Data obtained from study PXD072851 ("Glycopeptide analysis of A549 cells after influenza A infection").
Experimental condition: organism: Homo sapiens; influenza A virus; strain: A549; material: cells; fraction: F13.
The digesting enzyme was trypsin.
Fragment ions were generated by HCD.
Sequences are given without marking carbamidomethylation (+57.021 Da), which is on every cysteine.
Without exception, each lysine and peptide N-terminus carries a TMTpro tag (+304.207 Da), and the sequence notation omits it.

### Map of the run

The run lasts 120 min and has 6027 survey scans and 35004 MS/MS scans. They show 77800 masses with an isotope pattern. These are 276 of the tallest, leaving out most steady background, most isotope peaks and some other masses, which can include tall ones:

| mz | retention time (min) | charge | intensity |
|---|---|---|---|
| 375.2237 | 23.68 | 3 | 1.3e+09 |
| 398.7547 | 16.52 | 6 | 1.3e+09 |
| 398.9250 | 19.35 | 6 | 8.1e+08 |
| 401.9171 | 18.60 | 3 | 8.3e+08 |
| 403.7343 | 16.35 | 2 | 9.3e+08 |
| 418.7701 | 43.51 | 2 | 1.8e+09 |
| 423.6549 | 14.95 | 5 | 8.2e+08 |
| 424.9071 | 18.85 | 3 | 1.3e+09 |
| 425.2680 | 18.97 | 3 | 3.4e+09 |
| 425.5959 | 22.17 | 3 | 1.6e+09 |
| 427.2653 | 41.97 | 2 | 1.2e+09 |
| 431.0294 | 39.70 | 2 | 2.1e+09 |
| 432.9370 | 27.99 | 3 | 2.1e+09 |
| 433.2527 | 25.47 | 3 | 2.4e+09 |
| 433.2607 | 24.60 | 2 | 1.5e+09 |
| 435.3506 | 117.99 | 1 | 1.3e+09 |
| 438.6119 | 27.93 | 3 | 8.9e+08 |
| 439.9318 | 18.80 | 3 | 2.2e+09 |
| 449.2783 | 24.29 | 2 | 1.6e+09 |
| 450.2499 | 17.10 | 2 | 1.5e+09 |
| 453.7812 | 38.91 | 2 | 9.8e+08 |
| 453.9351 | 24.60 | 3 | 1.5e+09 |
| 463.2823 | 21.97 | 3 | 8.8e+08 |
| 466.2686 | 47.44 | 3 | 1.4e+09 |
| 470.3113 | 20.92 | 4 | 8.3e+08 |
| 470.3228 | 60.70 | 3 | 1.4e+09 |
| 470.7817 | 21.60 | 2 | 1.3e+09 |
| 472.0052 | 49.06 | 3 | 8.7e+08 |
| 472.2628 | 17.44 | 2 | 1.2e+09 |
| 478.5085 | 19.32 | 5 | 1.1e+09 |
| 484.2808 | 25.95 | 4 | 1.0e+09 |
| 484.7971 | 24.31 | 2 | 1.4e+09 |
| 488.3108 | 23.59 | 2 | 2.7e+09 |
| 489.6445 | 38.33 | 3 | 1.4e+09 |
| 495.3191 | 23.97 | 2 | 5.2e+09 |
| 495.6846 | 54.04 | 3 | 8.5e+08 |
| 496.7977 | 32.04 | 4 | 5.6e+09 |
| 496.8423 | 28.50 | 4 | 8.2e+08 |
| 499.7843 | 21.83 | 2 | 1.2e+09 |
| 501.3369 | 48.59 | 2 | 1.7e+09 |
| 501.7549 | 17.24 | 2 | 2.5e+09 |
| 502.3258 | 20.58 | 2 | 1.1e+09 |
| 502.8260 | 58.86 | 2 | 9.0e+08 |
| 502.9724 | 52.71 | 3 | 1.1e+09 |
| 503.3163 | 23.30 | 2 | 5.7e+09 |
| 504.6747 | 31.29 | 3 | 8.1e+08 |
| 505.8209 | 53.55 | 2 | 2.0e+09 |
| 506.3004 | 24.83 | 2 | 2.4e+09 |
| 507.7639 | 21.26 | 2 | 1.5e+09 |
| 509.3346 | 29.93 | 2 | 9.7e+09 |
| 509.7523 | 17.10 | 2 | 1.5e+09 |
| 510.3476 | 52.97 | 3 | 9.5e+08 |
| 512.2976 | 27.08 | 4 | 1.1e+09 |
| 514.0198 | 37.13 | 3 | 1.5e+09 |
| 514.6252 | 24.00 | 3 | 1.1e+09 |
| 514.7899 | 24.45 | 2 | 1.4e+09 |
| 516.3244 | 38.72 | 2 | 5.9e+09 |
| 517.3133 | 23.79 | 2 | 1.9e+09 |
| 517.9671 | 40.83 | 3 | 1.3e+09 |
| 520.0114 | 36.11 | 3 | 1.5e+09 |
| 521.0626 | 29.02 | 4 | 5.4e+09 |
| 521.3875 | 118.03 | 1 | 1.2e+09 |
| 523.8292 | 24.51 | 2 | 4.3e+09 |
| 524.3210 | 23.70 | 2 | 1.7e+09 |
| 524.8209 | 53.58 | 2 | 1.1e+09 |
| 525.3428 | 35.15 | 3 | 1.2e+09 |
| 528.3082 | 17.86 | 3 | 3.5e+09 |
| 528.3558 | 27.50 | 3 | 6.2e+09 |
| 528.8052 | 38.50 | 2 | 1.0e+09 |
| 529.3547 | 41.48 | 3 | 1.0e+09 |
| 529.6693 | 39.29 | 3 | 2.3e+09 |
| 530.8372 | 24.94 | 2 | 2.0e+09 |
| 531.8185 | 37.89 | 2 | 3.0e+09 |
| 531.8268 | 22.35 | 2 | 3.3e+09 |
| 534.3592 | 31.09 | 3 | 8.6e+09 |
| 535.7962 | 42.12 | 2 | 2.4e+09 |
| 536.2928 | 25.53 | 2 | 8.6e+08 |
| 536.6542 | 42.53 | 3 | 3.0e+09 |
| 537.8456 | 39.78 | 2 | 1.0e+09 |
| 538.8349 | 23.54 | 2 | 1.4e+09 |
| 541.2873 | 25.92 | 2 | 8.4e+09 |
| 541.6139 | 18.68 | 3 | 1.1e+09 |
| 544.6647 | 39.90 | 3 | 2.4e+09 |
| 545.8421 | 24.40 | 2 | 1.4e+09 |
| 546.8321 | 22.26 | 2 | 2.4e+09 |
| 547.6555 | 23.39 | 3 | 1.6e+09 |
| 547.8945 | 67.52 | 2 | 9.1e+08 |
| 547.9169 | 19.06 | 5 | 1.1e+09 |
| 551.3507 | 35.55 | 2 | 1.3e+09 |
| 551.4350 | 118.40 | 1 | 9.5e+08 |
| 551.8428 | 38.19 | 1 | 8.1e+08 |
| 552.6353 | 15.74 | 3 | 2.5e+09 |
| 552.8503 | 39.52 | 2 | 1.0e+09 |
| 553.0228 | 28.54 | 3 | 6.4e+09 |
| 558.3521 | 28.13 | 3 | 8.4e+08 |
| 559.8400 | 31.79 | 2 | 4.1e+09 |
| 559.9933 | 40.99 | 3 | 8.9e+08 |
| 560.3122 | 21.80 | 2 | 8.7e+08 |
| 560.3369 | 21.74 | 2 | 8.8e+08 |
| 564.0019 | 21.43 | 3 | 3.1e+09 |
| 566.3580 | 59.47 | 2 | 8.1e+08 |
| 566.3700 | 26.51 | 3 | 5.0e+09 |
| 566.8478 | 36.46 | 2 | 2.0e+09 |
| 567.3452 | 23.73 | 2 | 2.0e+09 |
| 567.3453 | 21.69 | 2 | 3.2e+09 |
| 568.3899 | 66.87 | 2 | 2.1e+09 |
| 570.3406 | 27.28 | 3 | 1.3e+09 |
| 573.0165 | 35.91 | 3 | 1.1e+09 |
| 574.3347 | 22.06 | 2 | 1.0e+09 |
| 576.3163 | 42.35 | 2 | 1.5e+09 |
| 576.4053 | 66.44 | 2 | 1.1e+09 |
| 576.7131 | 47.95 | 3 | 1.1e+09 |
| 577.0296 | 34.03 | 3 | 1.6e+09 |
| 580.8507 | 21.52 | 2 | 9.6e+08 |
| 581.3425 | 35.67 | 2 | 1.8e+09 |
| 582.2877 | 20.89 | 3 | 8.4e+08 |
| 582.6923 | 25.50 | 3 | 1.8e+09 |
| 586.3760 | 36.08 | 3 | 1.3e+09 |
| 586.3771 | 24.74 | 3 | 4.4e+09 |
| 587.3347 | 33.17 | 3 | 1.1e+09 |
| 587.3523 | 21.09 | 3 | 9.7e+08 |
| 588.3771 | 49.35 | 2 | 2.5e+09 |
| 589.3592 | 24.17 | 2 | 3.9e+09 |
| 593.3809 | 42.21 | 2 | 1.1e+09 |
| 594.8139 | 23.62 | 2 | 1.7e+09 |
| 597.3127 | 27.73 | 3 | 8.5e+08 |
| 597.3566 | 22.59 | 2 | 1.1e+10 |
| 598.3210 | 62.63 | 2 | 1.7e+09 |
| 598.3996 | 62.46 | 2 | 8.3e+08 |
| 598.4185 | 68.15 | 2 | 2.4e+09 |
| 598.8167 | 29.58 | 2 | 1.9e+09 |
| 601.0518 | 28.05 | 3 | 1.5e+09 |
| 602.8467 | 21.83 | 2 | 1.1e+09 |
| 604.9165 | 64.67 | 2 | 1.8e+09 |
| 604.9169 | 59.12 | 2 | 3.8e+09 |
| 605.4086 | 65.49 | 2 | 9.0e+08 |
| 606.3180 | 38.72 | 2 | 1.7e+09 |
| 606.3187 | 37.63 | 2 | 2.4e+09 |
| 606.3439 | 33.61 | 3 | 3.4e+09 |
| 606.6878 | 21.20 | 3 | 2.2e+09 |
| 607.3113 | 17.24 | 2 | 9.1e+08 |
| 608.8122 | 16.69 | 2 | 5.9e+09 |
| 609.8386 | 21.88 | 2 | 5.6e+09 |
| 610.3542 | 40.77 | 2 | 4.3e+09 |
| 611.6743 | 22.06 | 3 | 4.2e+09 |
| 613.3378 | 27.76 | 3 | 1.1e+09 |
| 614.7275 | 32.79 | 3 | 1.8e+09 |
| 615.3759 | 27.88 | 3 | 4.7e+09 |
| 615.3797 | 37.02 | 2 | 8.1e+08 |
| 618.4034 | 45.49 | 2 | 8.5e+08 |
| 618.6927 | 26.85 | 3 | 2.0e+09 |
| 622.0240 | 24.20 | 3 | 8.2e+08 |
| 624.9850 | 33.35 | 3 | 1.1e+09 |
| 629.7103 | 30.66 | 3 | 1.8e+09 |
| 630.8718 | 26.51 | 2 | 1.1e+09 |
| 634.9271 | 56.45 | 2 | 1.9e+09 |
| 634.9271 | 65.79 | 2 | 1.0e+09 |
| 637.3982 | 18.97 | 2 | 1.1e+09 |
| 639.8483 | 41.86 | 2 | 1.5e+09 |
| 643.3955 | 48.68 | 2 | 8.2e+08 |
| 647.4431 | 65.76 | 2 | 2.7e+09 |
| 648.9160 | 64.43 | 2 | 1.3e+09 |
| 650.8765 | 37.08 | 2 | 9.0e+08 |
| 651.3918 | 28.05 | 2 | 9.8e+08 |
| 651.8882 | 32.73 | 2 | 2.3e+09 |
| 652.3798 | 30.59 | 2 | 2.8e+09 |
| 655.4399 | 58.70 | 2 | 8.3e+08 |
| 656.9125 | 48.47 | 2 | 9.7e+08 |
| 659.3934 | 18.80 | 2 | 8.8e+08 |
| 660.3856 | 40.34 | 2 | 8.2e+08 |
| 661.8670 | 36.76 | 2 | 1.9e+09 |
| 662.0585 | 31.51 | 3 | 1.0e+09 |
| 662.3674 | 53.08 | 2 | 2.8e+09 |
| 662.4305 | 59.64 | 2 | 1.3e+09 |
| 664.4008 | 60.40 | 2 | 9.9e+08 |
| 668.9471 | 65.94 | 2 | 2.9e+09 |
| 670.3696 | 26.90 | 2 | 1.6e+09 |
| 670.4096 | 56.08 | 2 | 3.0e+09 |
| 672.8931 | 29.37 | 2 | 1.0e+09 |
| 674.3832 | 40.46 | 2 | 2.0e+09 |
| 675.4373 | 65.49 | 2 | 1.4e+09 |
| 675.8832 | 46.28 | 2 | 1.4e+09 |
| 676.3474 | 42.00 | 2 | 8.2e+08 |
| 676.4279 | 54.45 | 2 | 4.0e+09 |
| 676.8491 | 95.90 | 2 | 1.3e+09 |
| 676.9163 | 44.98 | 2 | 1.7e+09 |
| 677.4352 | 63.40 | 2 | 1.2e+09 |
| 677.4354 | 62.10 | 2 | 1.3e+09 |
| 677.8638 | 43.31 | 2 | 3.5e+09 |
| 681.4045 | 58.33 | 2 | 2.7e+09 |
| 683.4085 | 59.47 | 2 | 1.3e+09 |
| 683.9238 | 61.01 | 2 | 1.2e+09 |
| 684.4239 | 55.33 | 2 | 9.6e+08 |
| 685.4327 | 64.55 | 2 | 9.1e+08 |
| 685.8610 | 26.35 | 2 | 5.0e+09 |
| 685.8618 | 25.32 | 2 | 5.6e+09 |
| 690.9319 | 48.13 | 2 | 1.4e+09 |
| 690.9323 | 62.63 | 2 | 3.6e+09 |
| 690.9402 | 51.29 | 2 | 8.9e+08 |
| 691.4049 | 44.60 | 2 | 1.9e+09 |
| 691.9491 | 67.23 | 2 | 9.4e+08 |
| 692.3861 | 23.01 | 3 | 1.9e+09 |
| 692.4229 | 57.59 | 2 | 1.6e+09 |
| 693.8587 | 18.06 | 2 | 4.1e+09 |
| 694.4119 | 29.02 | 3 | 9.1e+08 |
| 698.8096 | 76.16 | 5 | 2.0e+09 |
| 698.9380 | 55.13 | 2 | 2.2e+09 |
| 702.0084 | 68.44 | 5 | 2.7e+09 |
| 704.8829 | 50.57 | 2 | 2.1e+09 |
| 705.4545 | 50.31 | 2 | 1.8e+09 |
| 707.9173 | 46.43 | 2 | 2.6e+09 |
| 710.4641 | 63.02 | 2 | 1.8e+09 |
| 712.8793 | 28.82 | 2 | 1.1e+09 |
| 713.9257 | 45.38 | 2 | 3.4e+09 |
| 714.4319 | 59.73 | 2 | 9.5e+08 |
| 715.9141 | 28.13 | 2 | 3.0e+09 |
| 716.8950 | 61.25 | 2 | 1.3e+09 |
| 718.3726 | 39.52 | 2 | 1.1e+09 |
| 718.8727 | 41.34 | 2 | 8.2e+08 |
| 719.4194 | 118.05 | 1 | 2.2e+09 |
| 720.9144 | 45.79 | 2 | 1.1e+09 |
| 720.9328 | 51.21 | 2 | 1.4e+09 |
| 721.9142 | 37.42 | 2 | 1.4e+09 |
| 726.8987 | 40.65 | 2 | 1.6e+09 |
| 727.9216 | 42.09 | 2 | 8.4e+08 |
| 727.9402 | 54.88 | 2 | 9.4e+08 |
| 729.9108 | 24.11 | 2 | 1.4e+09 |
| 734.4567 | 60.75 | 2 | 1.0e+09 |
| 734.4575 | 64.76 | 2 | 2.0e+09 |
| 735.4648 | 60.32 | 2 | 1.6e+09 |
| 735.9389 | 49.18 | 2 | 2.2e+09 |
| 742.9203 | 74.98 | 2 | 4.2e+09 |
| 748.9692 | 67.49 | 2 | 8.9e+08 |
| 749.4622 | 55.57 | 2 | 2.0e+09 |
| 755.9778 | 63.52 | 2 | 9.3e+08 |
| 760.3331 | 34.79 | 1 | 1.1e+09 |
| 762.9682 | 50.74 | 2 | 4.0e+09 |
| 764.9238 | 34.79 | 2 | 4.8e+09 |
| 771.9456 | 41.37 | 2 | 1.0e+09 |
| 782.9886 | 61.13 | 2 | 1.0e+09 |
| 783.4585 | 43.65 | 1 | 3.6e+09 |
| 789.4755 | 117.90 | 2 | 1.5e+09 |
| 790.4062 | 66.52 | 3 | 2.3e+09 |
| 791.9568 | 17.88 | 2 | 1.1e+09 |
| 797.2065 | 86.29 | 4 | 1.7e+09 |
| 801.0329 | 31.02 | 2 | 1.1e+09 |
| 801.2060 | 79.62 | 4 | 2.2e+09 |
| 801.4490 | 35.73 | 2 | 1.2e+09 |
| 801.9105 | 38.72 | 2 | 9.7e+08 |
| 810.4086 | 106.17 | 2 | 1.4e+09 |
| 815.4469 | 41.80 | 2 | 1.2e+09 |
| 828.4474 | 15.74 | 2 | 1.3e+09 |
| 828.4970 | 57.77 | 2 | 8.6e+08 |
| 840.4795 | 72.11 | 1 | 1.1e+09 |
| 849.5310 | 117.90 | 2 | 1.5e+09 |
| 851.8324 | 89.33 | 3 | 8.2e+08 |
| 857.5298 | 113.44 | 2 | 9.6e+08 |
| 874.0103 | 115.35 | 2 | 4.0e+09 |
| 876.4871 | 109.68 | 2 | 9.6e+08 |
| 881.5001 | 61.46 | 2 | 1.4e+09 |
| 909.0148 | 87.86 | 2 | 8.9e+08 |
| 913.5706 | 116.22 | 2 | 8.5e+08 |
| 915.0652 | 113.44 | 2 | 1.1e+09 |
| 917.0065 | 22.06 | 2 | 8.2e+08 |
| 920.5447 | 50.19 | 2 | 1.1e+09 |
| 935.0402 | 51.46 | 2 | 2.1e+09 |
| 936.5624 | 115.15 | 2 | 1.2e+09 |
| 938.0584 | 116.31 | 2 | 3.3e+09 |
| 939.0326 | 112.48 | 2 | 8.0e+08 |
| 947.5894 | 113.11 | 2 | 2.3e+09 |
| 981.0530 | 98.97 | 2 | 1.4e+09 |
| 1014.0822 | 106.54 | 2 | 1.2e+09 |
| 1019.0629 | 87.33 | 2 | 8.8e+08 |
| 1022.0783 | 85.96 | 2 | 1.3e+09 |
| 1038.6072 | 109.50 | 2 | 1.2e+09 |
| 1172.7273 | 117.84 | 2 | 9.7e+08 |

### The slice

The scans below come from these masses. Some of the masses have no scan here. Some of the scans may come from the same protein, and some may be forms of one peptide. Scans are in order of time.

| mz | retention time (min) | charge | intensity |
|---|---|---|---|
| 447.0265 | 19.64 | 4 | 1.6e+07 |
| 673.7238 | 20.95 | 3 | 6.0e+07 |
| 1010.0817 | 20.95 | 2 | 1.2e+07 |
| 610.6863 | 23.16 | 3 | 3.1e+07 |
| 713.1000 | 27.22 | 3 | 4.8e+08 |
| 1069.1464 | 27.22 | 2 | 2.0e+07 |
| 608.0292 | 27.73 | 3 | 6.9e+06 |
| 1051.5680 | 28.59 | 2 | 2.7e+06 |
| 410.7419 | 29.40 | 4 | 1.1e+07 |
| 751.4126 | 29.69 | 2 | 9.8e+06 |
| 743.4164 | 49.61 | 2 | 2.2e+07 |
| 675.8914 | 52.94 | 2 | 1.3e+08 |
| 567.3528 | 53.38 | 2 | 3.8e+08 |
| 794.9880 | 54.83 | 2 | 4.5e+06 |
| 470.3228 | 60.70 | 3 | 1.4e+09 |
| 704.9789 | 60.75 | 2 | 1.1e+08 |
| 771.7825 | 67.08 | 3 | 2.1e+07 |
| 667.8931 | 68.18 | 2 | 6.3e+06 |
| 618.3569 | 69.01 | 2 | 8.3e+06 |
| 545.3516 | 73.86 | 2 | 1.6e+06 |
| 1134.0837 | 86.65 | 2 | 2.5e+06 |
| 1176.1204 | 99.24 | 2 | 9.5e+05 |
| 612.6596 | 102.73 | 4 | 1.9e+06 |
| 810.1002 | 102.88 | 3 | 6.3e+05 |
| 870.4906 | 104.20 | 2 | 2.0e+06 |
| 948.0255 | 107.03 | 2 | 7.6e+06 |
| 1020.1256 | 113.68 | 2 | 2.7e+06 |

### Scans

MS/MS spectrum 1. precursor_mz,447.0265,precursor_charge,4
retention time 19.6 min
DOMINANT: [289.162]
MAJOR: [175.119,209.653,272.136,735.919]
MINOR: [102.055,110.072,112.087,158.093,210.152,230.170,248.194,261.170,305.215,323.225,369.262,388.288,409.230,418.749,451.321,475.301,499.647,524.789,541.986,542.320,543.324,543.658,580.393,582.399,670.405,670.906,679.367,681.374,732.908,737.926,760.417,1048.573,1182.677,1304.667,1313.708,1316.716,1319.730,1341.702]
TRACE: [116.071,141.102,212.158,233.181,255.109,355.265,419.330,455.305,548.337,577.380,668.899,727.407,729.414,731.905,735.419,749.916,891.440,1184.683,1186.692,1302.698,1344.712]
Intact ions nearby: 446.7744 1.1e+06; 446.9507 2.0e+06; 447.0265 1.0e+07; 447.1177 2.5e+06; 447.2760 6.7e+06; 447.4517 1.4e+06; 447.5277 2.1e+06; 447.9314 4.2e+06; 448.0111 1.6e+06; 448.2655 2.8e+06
Top candidate: KPDKDNR 70%
Peak identities:
175.119	y1
289.162	y2
418.749	y4^2
1048.573	y6
524.789	y6^2
369.262	b1^2
475.301	b3^2
499.647	b5^3
158.093	y1-NH3
272.136	y2-NH3
760.417	int(PDKD)
112.087	imm R-NH3
305.215	whole tag

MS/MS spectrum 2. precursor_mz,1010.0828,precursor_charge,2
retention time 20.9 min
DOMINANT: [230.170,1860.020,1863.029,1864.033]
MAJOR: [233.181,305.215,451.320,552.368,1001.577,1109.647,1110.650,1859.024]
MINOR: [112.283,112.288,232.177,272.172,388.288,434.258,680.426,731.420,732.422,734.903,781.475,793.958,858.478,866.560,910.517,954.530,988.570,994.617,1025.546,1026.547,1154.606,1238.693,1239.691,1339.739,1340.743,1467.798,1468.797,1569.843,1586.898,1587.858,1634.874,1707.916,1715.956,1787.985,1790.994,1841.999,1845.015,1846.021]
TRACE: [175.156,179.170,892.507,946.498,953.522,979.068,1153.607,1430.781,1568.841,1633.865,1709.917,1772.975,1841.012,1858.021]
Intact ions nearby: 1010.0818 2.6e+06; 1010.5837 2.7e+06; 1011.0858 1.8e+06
Top candidate: EKQDETQTK 99%
Peak identities:
451.320	y1
552.368	y2
680.426	y3
781.475	y4
910.517	y5
1025.546	y6
1153.607	y7
434.258	b1
866.560	b2
994.617	b3
1109.647	b4
1238.693	b5
1339.739	b6
1467.798	b7
1568.841	b8
892.507	y5-H2O
1001.577	p-NH3^2
305.215	whole tag
1026.547	y6+i
1110.650	b4+i
1154.606	y7+i
1239.691	b5+i
1340.743	b6+i

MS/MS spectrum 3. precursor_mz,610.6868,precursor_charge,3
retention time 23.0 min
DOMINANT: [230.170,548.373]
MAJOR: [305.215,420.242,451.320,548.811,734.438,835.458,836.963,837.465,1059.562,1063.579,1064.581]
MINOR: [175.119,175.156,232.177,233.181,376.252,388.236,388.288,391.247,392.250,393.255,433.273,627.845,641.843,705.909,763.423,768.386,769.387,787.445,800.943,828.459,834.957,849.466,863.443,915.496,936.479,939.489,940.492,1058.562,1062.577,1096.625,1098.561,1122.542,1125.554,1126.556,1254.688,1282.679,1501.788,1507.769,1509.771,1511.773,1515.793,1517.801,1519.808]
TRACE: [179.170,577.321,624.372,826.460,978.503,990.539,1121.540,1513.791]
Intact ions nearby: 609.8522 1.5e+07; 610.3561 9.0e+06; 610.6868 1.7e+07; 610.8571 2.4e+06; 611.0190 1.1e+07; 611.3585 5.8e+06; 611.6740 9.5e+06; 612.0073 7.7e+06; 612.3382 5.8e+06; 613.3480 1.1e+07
Top candidate: DKEDGEPK 99%
Peak identities:
451.320	y1
548.373	y2
734.438	y4
849.466	y5
978.503	y6
705.909	y7^2
420.242	b1
548.811	b4^2
577.321	b5^2
1282.679	b6
641.843	b6^2
392.250	a1
1254.688	a6
305.215	whole tag

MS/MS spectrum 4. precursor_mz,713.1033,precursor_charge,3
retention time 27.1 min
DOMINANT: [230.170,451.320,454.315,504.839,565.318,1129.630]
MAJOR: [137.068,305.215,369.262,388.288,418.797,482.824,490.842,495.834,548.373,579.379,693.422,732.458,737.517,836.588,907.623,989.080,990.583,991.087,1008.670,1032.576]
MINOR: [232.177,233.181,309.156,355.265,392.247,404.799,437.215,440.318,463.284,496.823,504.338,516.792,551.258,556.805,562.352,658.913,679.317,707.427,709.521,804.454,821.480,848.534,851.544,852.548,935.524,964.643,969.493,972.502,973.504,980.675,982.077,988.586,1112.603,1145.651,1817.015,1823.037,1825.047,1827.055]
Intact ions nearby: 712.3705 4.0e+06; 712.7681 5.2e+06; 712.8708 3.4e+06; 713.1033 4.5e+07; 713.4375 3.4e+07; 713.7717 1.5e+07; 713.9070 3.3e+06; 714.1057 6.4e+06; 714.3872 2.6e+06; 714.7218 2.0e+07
Top candidate: KVATPPNQNQK 99%
Peak identities:
451.320	y1
579.379	y2
693.422	y3
821.480	y4
935.524	y5
1032.576	y6
516.792	y6^2
1129.630	y7
565.318	y7^2
737.517	b1
369.262	b1^2
836.588	b2
418.797	b2^2
907.623	b3
454.315	b3^2
1008.670	b4
504.839	b4^2
658.913	b7^2
562.352	y2-NH3
804.454	y4-NH3
1112.603	y7-NH3
556.805	y7-NH3^2
495.834	b4-H2O^2
709.521	a1
980.675	a4
707.427	p-NH3^3
309.156	int(PPN)
437.215	int(PPNQ)
551.258	int(PPNQN)
679.317	int(PPNQNQ)
305.215	whole tag

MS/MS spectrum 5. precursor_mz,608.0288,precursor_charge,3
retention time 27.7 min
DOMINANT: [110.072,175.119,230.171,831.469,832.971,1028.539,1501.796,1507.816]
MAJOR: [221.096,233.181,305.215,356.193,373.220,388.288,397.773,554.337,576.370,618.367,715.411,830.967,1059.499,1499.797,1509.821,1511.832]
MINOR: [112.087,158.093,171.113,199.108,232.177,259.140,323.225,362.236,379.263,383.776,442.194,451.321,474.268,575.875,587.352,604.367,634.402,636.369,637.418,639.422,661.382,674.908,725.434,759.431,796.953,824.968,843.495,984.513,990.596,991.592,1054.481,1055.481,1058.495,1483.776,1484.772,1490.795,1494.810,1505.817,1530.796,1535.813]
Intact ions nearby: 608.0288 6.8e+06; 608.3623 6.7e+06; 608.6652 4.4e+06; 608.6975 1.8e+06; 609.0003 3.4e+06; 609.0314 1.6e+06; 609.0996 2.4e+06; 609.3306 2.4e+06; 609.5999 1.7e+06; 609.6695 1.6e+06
Top candidate: GKPSEQLTPTR 99%
Peak identities:
175.119	y1
373.220	y3
474.268	y4
587.352	y5
715.411	y6
1028.539	y9
362.236	b1
397.773	b2^2
554.337	b5^2
618.367	b6^2
674.908	b7^2
725.434	b8^2
158.093	y1-NH3
259.140	y2-NH3
356.193	y3-NH3
442.194	int(PSEQ)
112.087	imm R-NH3
305.215	whole tag

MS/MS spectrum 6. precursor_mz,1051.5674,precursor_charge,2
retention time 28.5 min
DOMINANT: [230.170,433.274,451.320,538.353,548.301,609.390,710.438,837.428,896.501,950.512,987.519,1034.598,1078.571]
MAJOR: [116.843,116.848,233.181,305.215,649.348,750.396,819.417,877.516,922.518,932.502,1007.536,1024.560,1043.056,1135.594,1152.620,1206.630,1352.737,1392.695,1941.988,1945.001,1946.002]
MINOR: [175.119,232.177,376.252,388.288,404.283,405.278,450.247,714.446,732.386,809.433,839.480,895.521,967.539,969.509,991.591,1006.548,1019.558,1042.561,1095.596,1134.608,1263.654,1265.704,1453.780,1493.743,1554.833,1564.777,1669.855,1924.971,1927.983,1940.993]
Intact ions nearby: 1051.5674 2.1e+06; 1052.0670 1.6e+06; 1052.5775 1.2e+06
Top candidate: QDTTSIQQGETASK 99%
Peak identities:
451.320	y1
538.353	y2
609.390	y3
710.438	y4
839.480	y5
896.501	y6
1024.560	y7
1152.620	y8
1265.704	y9
1352.737	y10
1453.780	y11
1554.833	y12
1669.855	y13
433.274	b1
548.301	b2
649.348	b3
750.396	b4
837.428	b5
950.512	b6
1078.571	b7
1206.630	b8
1263.654	b9
1392.695	b10
1493.743	b11
1564.777	b12
1006.548	y7-H2O
1007.536	y7-NH3
1134.608	y8-H2O
1135.594	y8-NH3
732.386	b4-H2O
819.417	b5-H2O
932.502	b6-H2O
405.278	a1
809.433	a5
922.518	a6
1042.561	p-H2O^2
1043.056	p-NH3^2
305.215	whole tag

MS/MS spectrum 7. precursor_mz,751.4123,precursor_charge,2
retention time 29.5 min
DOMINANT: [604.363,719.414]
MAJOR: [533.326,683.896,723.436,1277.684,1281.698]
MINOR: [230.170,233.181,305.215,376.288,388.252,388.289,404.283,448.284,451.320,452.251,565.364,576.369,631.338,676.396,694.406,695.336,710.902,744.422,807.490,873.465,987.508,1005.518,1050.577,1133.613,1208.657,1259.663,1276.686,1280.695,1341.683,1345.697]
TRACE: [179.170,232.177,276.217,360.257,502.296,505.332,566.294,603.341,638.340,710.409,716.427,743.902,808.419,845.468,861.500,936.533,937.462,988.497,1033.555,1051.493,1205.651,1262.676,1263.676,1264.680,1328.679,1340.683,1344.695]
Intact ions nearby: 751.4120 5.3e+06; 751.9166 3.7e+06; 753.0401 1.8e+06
Top candidate: M(ox)NELENK 90%
Peak identities:
451.320	y1
565.364	y2
694.406	y3
807.490	y4
936.533	y5
1050.577	y6
452.251	b1
566.294	b2
695.336	b3
808.419	b4
937.462	b5
676.396	y3-H2O
1033.555	y6-NH3
502.296	b2-CH4SO
631.338	b3-CH4SO
744.422	b4-CH4SO
873.465	b5-CH4SO
987.508	b6-CH4SO
719.414	p-CH4SO^2
305.215	whole tag

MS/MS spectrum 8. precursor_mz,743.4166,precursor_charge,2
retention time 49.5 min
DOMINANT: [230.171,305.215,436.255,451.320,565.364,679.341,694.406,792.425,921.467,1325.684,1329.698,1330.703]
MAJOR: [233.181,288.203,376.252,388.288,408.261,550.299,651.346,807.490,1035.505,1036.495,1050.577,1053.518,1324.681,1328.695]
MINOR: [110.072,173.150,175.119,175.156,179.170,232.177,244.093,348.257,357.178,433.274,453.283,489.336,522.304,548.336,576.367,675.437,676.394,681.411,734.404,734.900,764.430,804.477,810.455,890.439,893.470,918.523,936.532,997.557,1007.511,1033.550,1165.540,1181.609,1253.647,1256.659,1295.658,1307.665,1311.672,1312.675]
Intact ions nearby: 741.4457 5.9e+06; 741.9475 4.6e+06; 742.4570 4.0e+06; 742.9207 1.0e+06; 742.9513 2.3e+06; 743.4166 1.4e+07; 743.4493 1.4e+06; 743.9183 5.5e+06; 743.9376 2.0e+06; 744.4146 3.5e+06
Compared with scan 7, the neutral mass is about 15.99 Da lighter. Shared peaks include scan 7's y1, y2, y3, y4, y5 and y6. Moved by the same mass: scan 7's b1 to 436.255, b2 to 550.299, b3 to 679.341, b4 to 792.425, b5 to 921.467.
Top candidate: MNELENK 99%
Peak identities:
451.320	y1
565.364	y2
694.406	y3
807.490	y4
936.532	y5
1050.577	y6
436.255	b1
550.299	b2
679.341	b3
792.425	b4
921.467	b5
1035.505	b6
548.336	y2-NH3
676.394	y3-H2O
918.523	y5-H2O
1033.550	y6-NH3
408.261	a1
522.304	a2
651.346	a3
764.430	a4
893.470	a5
1007.511	a6
734.404	p-H2O^2
734.900	p-NH3^2
244.093	int(NE)
357.178	int(NEL)
305.215	whole tag

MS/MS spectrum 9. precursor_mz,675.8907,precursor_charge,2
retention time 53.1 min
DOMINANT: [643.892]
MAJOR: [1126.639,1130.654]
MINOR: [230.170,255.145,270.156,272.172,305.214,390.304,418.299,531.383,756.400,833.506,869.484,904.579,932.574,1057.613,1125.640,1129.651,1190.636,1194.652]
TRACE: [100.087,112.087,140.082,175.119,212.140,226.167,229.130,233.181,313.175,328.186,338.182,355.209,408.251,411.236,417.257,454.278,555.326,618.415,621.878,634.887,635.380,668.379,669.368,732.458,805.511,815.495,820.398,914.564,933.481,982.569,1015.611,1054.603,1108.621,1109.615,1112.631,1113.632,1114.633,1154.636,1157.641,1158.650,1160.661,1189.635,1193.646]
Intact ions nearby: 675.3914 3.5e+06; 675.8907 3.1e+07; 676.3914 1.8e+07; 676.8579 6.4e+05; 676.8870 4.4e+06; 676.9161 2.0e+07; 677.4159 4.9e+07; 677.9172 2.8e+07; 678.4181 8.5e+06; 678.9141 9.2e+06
Top candidate: LLSNTVM(ox)PR 99%
Peak identities:
175.119	y1
272.172	y2
820.398	y7
933.481	y8
418.299	b1
531.383	b2
618.415	b3
732.458	b4
833.506	b5
932.574	b6
255.145	y2-NH3
355.209	y3-CH4SO
454.278	y4-CH4SO
555.326	y5-CH4SO
669.368	y6-CH4SO
756.400	y7-CH4SO
869.484	y8-CH4SO
815.495	b5-H2O
914.564	b6-H2O
1015.611	b7-CH4SO
1158.650	b8-H2O
390.304	a1
805.511	a5
904.579	a6
643.892	p-CH4SO^2
112.087	imm R-NH3
305.214	whole tag

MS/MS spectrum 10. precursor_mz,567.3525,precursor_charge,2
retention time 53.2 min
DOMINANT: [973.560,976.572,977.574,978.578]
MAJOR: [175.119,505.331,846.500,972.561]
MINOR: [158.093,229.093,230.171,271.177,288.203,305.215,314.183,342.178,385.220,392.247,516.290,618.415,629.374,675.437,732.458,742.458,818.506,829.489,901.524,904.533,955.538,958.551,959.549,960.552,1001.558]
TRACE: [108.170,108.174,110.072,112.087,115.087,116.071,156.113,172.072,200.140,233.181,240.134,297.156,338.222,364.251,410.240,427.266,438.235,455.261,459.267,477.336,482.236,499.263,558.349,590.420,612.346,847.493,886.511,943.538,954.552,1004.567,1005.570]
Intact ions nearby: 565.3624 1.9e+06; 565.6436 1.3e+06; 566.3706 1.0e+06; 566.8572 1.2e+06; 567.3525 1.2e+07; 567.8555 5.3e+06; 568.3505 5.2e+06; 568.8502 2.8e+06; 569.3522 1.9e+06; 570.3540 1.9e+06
Top candidate: SLLGGNIR 99%
Peak identities:
175.119	y1
288.203	y2
459.267	y4
516.290	y5
629.374	y6
742.458	y7
392.247	b1
505.331	b2
618.415	b3
675.437	b4
732.458	b5
846.500	b6
158.093	y1-NH3
271.177	y2-NH3
385.220	y3-NH3
499.263	y5-NH3
612.346	y6-NH3
364.251	a1
477.336	a2
590.420	a3
818.506	a6
558.349	p-H2O^2
229.093	int(GGN)
342.178	int(LGGN)
112.087	imm R-NH3
305.215	whole tag

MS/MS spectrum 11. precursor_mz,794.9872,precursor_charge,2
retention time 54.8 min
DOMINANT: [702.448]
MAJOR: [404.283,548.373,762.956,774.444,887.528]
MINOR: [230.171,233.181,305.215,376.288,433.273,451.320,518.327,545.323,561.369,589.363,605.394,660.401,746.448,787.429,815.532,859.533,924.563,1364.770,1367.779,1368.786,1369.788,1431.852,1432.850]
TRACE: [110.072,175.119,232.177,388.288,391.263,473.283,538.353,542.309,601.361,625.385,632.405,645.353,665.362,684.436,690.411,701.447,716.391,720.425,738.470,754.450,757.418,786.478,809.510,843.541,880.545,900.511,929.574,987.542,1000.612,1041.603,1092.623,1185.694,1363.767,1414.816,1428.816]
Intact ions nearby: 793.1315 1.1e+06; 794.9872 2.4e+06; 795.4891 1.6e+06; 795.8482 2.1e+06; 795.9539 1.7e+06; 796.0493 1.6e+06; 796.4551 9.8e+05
Top candidate: VNAANLPGPK 99%
Peak identities:
451.320	y1
548.373	y2
605.394	y3
702.448	y4
815.532	y5
929.574	y6
1000.612	y7
1185.694	y9
404.283	b1
518.327	b2
589.363	b3
660.401	b4
774.444	b5
887.528	b6
1041.603	b8
684.436	y4-H2O
757.418	b5-NH3
376.288	a1
561.369	a3
632.405	a4
746.448	a5
859.533	a6
786.478	p-NH3^2
305.215	whole tag

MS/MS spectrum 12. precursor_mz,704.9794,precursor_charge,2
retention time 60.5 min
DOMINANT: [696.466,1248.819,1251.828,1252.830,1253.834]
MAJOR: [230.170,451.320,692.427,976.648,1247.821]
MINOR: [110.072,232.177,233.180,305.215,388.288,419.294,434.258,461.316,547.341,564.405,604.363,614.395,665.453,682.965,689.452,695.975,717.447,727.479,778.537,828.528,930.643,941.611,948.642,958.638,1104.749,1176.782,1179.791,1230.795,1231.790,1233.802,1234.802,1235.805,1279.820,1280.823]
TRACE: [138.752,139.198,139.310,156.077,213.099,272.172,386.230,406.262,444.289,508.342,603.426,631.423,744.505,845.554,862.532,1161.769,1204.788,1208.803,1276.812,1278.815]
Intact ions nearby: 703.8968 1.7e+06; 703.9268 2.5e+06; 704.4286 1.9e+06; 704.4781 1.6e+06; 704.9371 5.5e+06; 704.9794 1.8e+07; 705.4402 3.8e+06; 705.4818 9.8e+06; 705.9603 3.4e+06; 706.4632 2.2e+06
Top candidate: RGILTLK 99%
Peak identities:
451.320	y1
564.405	y2
665.453	y3
778.537	y4
948.642	y6
461.316	b1
631.423	b3
744.505	b4
845.554	b5
958.638	b6
614.395	b3-NH3
727.479	b4-NH3
828.528	b5-NH3
941.611	b6-NH3
603.426	a3
930.643	a6
695.975	p-H2O^2
696.466	p-NH3^2
305.215	whole tag

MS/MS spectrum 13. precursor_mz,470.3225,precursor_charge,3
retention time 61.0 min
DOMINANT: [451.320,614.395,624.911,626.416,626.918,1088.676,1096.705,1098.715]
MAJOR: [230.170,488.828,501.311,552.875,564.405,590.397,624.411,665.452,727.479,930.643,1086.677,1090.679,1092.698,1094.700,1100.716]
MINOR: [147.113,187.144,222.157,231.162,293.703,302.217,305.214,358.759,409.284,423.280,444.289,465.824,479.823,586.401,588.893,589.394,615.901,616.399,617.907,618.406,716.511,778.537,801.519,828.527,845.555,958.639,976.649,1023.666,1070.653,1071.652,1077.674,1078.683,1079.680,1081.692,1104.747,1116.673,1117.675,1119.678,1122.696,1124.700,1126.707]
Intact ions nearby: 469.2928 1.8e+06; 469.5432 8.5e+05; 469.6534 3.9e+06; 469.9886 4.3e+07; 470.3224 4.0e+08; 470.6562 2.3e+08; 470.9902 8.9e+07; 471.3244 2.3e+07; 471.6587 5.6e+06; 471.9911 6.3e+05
Same neutral mass as scan 12, at another charge and at about the same time. Recurring here: that scan's b5, b6, y1, y2, y3 and y4.
Top candidate: RGILTLK 99%
Peak identities:
451.320	y1
564.405	y2
665.452	y3
778.537	y4
231.162	b1^2
845.555	b5
423.280	b5^2
958.639	b6
479.823	b6^2
465.824	y6-H2O^2
501.311	b2-NH3
614.395	b3-NH3
727.479	b4-NH3
828.527	b5-NH3
930.643	a6
305.214	whole tag

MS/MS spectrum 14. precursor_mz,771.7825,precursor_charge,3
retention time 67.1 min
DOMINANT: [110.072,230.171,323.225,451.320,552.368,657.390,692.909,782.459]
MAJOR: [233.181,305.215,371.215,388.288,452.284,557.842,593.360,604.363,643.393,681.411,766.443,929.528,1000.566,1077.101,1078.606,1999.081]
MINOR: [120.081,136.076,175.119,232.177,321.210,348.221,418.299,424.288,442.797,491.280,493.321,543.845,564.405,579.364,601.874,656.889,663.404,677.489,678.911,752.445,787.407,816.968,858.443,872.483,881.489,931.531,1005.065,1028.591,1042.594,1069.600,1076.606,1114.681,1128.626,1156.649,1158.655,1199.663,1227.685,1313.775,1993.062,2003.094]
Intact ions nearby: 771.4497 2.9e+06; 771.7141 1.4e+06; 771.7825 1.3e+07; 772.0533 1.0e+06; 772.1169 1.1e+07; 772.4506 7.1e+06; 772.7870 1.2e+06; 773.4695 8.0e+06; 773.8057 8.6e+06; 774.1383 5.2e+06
Top candidate: FKTEAQAFTETK 99%
Peak identities:
451.320	y1
552.368	y2
681.411	y3
782.459	y4
929.528	y5
1000.566	y6
1128.626	y7
1199.663	y8
931.531	y11^2
452.284	b1
442.797	b2^2
493.321	b3^2
1114.681	b4
557.842	b4^2
593.360	b5^2
1313.775	b6
657.390	b6^2
692.909	b7^2
766.443	b8^2
816.968	b9^2
881.489	b10^2
663.404	y3-H2O
872.483	b10-H2O^2
424.288	a1
120.081	imm F
305.215	whole tag

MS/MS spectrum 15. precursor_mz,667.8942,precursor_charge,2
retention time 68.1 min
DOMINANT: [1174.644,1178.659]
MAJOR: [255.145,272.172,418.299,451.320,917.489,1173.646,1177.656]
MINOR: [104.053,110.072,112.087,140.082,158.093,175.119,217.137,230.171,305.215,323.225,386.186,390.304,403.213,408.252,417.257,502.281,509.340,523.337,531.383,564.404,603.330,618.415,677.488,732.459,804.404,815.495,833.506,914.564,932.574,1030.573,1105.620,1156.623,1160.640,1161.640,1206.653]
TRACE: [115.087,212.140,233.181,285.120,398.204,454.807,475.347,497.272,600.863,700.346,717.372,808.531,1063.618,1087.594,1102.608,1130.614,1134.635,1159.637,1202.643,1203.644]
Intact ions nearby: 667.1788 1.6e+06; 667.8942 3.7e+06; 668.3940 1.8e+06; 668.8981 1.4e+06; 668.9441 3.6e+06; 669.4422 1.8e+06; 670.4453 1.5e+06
Relative to scan 9, this peptide measures about 15.99 Da lighter. Shared peaks include scan 9's b1, b2, b3, b4, b5, b6, y1 and y2. Shifted by that mass: scan 9's y7 to 804.404, y8 to 917.489.
Top candidate: LLSNTVMPR 99%
Peak identities:
175.119	y1
272.172	y2
403.213	y3
502.281	y4
603.330	y5
717.372	y6
804.404	y7
917.489	y8
418.299	b1
531.383	b2
618.415	b3
732.459	b4
833.506	b5
932.574	b6
1063.618	b7
158.093	y1-NH3
255.145	y2-NH3
386.186	y3-NH3
700.346	y6-NH3
815.495	b5-H2O
914.564	b6-H2O
390.304	a1
104.053	imm M
112.087	imm R-NH3
305.215	whole tag

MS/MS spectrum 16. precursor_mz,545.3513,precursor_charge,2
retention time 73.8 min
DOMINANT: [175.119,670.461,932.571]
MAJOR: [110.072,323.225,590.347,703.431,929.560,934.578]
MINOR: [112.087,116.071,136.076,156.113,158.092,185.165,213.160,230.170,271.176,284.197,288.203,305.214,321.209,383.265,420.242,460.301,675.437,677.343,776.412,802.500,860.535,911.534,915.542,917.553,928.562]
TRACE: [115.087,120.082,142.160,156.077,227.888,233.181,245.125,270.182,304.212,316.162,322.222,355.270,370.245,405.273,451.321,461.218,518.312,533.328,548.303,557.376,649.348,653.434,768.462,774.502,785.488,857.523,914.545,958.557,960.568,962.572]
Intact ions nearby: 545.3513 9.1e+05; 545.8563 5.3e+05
Top candidate: DLGLVLR 99%
Peak identities:
175.119	y1
288.203	y2
557.376	y5
670.461	y6
420.242	b1
533.328	b2
590.347	b3
703.431	b4
802.500	b5
158.092	y1-NH3
271.176	y2-NH3
370.245	y3-NH3
653.434	y6-NH3
675.437	a4
774.502	a5
185.165	int(LV-CO)
213.160	int(LV)
270.182	int(GLV)
284.197	int(LGL)
383.265	int(LGLV)
112.087	imm R-NH3
305.214	whole tag

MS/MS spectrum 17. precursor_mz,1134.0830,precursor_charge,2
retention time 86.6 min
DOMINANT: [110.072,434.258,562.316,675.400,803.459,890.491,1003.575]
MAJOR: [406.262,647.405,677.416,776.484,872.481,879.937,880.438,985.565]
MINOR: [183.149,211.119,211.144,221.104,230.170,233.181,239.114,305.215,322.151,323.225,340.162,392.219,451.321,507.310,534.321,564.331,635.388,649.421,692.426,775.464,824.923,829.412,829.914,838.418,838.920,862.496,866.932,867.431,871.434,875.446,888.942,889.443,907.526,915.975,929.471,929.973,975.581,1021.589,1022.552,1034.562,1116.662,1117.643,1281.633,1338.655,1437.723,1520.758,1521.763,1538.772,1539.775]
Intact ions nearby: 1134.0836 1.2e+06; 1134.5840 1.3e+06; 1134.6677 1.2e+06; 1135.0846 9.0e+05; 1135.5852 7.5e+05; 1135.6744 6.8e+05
Top candidate: TTGIVMDSGDGVTHTVPIY 99%
Peak identities:
392.219	y3
406.262	b1
507.310	b2
564.331	b3
677.416	b4
776.484	b5
907.526	b6
1022.552	b7
1281.633	b10
1338.655	b11
1437.723	b12
1538.772	b13
838.418	b14^2
888.942	b15^2
1520.758	b13-H2O
829.412	b14-H2O^2
879.937	b15-H2O^2
929.471	b16-H2O^2
649.421	a4
322.151	int(THT-H2O)
340.162	int(THT)
110.072	imm H
305.215	whole tag
829.914	b14-H2O^2+i
838.920	b14^2+i
880.438	b15-H2O^2+i
889.443	b15^2+i
929.973	b16-H2O^2+i
1521.763	b13-H2O+i
1539.775	b13+i

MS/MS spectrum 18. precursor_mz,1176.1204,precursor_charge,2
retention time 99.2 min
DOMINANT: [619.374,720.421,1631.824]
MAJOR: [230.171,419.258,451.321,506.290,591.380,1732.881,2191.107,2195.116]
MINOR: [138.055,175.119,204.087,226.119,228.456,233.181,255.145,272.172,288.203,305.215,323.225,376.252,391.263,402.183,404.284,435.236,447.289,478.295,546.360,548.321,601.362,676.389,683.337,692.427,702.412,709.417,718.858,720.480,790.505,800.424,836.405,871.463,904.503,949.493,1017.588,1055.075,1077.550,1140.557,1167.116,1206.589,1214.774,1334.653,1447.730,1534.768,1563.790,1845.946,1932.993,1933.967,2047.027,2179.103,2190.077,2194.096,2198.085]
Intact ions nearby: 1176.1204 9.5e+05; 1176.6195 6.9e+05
Top candidate: NSLTPSLQEQLCQLYPR 99%
Peak identities:
175.119	y1
272.172	y2
435.236	y3
548.321	y4
836.405	y6
949.493	y7
1077.550	y8
1206.589	y9
1334.653	y10
1447.730	y11
1534.768	y12
1631.824	y13
1732.881	y14
1845.946	y15
1932.993	y16
419.258	b1
506.290	b2
619.374	b3
720.421	b4
904.503	b6
1017.588	b7
255.145	y2-NH3
601.362	b3-H2O
702.412	b4-H2O
391.263	a1
478.295	a2
591.380	a3
692.427	a4
1167.116	p-H2O^2
402.183	int(QLC)
683.337	int(PSLQEQ)
305.215	whole tag

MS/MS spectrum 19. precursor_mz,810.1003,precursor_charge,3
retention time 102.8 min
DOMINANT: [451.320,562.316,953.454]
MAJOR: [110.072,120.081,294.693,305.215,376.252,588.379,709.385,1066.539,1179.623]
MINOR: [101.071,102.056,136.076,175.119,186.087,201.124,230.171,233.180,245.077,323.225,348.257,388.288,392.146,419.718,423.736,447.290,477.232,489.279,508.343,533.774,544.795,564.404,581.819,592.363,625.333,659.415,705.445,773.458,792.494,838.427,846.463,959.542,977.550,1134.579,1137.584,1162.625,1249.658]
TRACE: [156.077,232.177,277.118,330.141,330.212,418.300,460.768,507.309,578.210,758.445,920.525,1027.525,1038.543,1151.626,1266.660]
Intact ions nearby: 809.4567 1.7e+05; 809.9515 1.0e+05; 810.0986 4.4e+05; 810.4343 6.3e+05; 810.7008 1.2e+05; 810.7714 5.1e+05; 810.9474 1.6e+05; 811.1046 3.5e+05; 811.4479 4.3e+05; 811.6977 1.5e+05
Top candidate: AADFEDLLSGQGFNAHK 99%
Peak identities:
451.320	y1
588.379	y2
294.693	y2^2
659.415	y3
330.212	y3^2
773.458	y4
920.525	y5
460.768	y5^2
977.550	y6
489.279	y6^2
1162.625	y8
581.819	y8^2
1249.658	y9
625.333	y9^2
376.252	b1
447.290	b2
562.316	b3
709.385	b4
838.427	b5
953.454	b6
1066.539	b7
1179.623	b8
1266.660	b9
544.795	y7-NH3^2
348.257	a1
1038.543	a7
1151.626	a8
186.087	int(GQ)
201.124	int(LS)
245.077	int(ED)
277.118	int(FE)
330.141	int(SGQG)
392.146	int(DFE)
101.071	imm Q
102.056	imm E
110.072	imm H
120.081	imm F
305.215	whole tag

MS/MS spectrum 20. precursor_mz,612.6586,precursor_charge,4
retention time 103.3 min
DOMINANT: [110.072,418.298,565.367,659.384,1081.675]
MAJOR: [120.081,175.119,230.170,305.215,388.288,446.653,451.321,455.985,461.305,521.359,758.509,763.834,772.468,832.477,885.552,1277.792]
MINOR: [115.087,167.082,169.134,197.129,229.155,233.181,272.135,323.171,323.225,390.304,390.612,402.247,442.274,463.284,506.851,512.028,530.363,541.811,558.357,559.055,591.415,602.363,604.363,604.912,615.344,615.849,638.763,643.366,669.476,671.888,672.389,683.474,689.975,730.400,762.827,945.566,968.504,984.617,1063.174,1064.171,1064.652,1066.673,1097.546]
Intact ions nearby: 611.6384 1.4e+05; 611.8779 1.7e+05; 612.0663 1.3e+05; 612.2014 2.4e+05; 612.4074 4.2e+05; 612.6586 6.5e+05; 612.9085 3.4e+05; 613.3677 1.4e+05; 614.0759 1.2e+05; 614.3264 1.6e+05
Top candidate: KKPVPVLLGSLLNR picked at isotope +1 99%
Peak identities:
175.119	y1
402.247	y3
602.363	y5
659.384	y6
772.468	y7
885.552	y8
984.617	y9
1081.675	y10
1277.792	y12
390.612	b2^3
683.474	b4^2
455.985	b4^3
521.359	b6^3
559.055	b7^3
272.135	y2-NH3
1064.652	y10-NH3
305.215	whole tag

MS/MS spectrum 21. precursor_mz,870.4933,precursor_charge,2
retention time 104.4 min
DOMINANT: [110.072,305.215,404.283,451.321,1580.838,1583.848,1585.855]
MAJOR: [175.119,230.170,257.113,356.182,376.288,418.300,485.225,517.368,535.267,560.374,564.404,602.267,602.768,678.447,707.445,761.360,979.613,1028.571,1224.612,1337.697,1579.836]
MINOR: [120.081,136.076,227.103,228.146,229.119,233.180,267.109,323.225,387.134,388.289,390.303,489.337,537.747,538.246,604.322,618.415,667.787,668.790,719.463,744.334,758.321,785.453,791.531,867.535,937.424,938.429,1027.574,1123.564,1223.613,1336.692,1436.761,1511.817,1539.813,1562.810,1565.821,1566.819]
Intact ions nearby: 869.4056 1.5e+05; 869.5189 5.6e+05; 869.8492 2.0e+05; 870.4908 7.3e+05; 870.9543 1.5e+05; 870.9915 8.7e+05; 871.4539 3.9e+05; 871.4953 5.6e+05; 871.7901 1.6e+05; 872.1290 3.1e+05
Top candidate: VITTFLPECSLR 99%
Peak identities:
175.119	y1
535.267	y4
761.360	y6
1223.613	y10
1336.692	y11
404.283	b1
517.368	b2
618.415	b3
719.463	b4
979.613	b6
744.334	y6-NH3
376.288	a1
387.134	int(PEC)
120.081	imm F
305.215	whole tag

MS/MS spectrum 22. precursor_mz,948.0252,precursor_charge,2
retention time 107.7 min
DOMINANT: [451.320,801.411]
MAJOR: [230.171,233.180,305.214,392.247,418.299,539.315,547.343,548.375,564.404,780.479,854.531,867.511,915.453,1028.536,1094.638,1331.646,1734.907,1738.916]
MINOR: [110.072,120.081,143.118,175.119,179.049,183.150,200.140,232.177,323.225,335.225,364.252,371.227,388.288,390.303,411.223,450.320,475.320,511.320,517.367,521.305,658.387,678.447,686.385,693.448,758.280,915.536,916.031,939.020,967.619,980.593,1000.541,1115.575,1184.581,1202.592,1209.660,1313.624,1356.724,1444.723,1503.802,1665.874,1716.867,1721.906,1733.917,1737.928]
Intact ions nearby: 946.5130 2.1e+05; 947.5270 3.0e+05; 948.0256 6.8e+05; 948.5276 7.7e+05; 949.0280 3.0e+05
Top candidate: SFFDNISSELK 99%
Peak identities:
451.320	y1
564.404	y2
693.448	y3
780.479	y4
867.511	y5
980.593	y6
1094.638	y7
1209.660	y8
1356.724	y9
1503.802	y10
392.247	b1
539.315	b2
686.385	b3
801.411	b4
915.453	b5
1028.536	b6
1115.575	b7
1202.592	b8
1331.646	b9
1444.723	b10
521.305	b2-H2O
1184.581	b8-H2O
1313.624	b9-H2O
364.252	a1
511.320	a2
658.387	a3
1000.541	a6
939.020	p-H2O^2
120.081	imm F
305.214	whole tag

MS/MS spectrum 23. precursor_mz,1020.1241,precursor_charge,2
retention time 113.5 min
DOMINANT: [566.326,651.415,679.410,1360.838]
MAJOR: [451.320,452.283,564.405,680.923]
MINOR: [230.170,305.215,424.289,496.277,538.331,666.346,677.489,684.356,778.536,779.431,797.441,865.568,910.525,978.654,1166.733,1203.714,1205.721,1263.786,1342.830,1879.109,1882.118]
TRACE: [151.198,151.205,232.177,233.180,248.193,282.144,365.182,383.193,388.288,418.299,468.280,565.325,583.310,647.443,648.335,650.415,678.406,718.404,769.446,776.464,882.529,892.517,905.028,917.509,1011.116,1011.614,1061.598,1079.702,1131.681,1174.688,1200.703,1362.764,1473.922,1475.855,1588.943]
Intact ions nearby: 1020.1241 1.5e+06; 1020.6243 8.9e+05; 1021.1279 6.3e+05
Top candidate: FNIPPSTLSTILK 99%
Peak identities:
451.320	y1
564.405	y2
677.489	y3
778.536	y4
865.568	y5
978.654	y6
1079.702	y7
1166.733	y8
1263.786	y9
1360.838	y10
680.923	y10^2
1473.922	y11
452.283	b1
566.326	b2
679.410	b3
776.464	b4
1061.598	b7
1174.688	b8
1362.764	b10
1475.855	b11
1588.943	b12
1342.830	y10-H2O
424.289	a1
538.331	a2
651.415	a3
1011.116	p-H2O^2
1011.614	p-NH3^2
282.144	int(PPS)
383.193	int(PPST)
496.277	int(PPSTL)
583.310	int(PPSTLS)
305.215	whole tag

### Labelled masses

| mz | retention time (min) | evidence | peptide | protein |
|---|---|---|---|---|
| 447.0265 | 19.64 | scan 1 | KPDKDNR (uncertain) | NLRP2, if the peptide is right |
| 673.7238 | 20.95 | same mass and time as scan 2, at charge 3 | EKQDETQTK | CTNNA1 |
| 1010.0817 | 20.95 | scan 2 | EKQDETQTK | CTNNA1 |
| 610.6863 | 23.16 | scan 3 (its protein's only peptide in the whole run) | DKEDGEPK | CCDC12 (rests on one peptide) |
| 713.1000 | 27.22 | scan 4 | KVATPPNQNQK | TMEM214 |
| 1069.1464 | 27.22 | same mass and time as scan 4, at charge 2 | KVATPPNQNQK | TMEM214 |
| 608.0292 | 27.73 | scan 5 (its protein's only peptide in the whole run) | GKPSEQLTPTR | GSE1 (rests on one peptide) |
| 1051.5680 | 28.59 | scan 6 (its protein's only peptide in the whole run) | QDTTSIQQGETASK | SLC35A1 (rests on one peptide) |
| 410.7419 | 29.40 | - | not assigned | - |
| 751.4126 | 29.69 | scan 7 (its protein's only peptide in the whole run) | M(ox)NELENK | OSTM1 (rests on one peptide) |
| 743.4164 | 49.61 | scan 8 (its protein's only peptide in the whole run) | MNELENK | OSTM1 (rests on one peptide) |
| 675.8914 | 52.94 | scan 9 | LLSNTVM(ox)PR | CTNNA1 |
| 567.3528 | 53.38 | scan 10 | SLLGGNIR | ACSL3 |
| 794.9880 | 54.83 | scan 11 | VNAANLPGPK | TUT4 |
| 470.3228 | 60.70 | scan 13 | RGILTLK | ACTG1 (or a close relative) |
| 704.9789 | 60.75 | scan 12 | RGILTLK | ACTG1 (or a close relative) |
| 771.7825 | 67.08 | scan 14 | FKTEAQAFTETK | NLRP2 |
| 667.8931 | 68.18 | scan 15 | LLSNTVMPR | CTNNA1 |
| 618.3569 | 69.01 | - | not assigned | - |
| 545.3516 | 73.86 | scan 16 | DLGLVLR | TUT4 |
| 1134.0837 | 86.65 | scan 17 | TTGIVMDSGDGVTHTVPIY | ACTG1 (or a close relative) |
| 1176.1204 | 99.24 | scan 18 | NSLTPSLQEQLCQLYPR | TMEM214 |
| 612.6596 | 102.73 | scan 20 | KKPVPVLLGSLLNR picked at isotope +1 | NLRP2 |
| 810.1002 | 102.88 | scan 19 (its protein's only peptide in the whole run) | AADFEDLLSGQGFNAHK | DNAJC6 (rests on one peptide) |
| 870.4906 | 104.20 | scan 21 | VITTFLPECSLR | TUT4 |
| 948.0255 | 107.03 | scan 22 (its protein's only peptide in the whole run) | SFFDNISSELK | LSM14B (rests on one peptide) |
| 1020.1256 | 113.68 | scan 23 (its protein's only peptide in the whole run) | FNIPPSTLSTILK | CENPB (rests on one peptide) |

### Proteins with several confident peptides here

- Scans 2, 9 and 15: 2 peptides of Catenin alpha-1 (CTNNA1, P35221). These scans cover residues 578-586 and 873-881 of its 906 residues.
- Scans 4 and 18: 2 peptides of Transmembrane protein 214 (TMEM214, Q6NUQ4). These scans cover residues 94-104 and 332-348 of its 689 residues.
- Scans 11, 16 and 21: 3 peptides of Terminal uridylyltransferase 4 (TUT4, Q5TAX3). These scans cover residues 75-91 and 386-397 of its 1644 residues.
- Scans 12, 13 and 17: 2 peptides of Actin, cytoplasmic 2 (ACTG1, P63261). These scans cover residues 62-68 and 148-166 of its 375 residues. Each could also come from a close relative.
- Scans 14 and 20: 2 peptides of NACHT, LRR and PYD domains-containing protein 2 (NLRP2, Q9NX02). These scans cover residues 127-138 and 311-324 of its 1062 residues. Scan 1 may belong here too.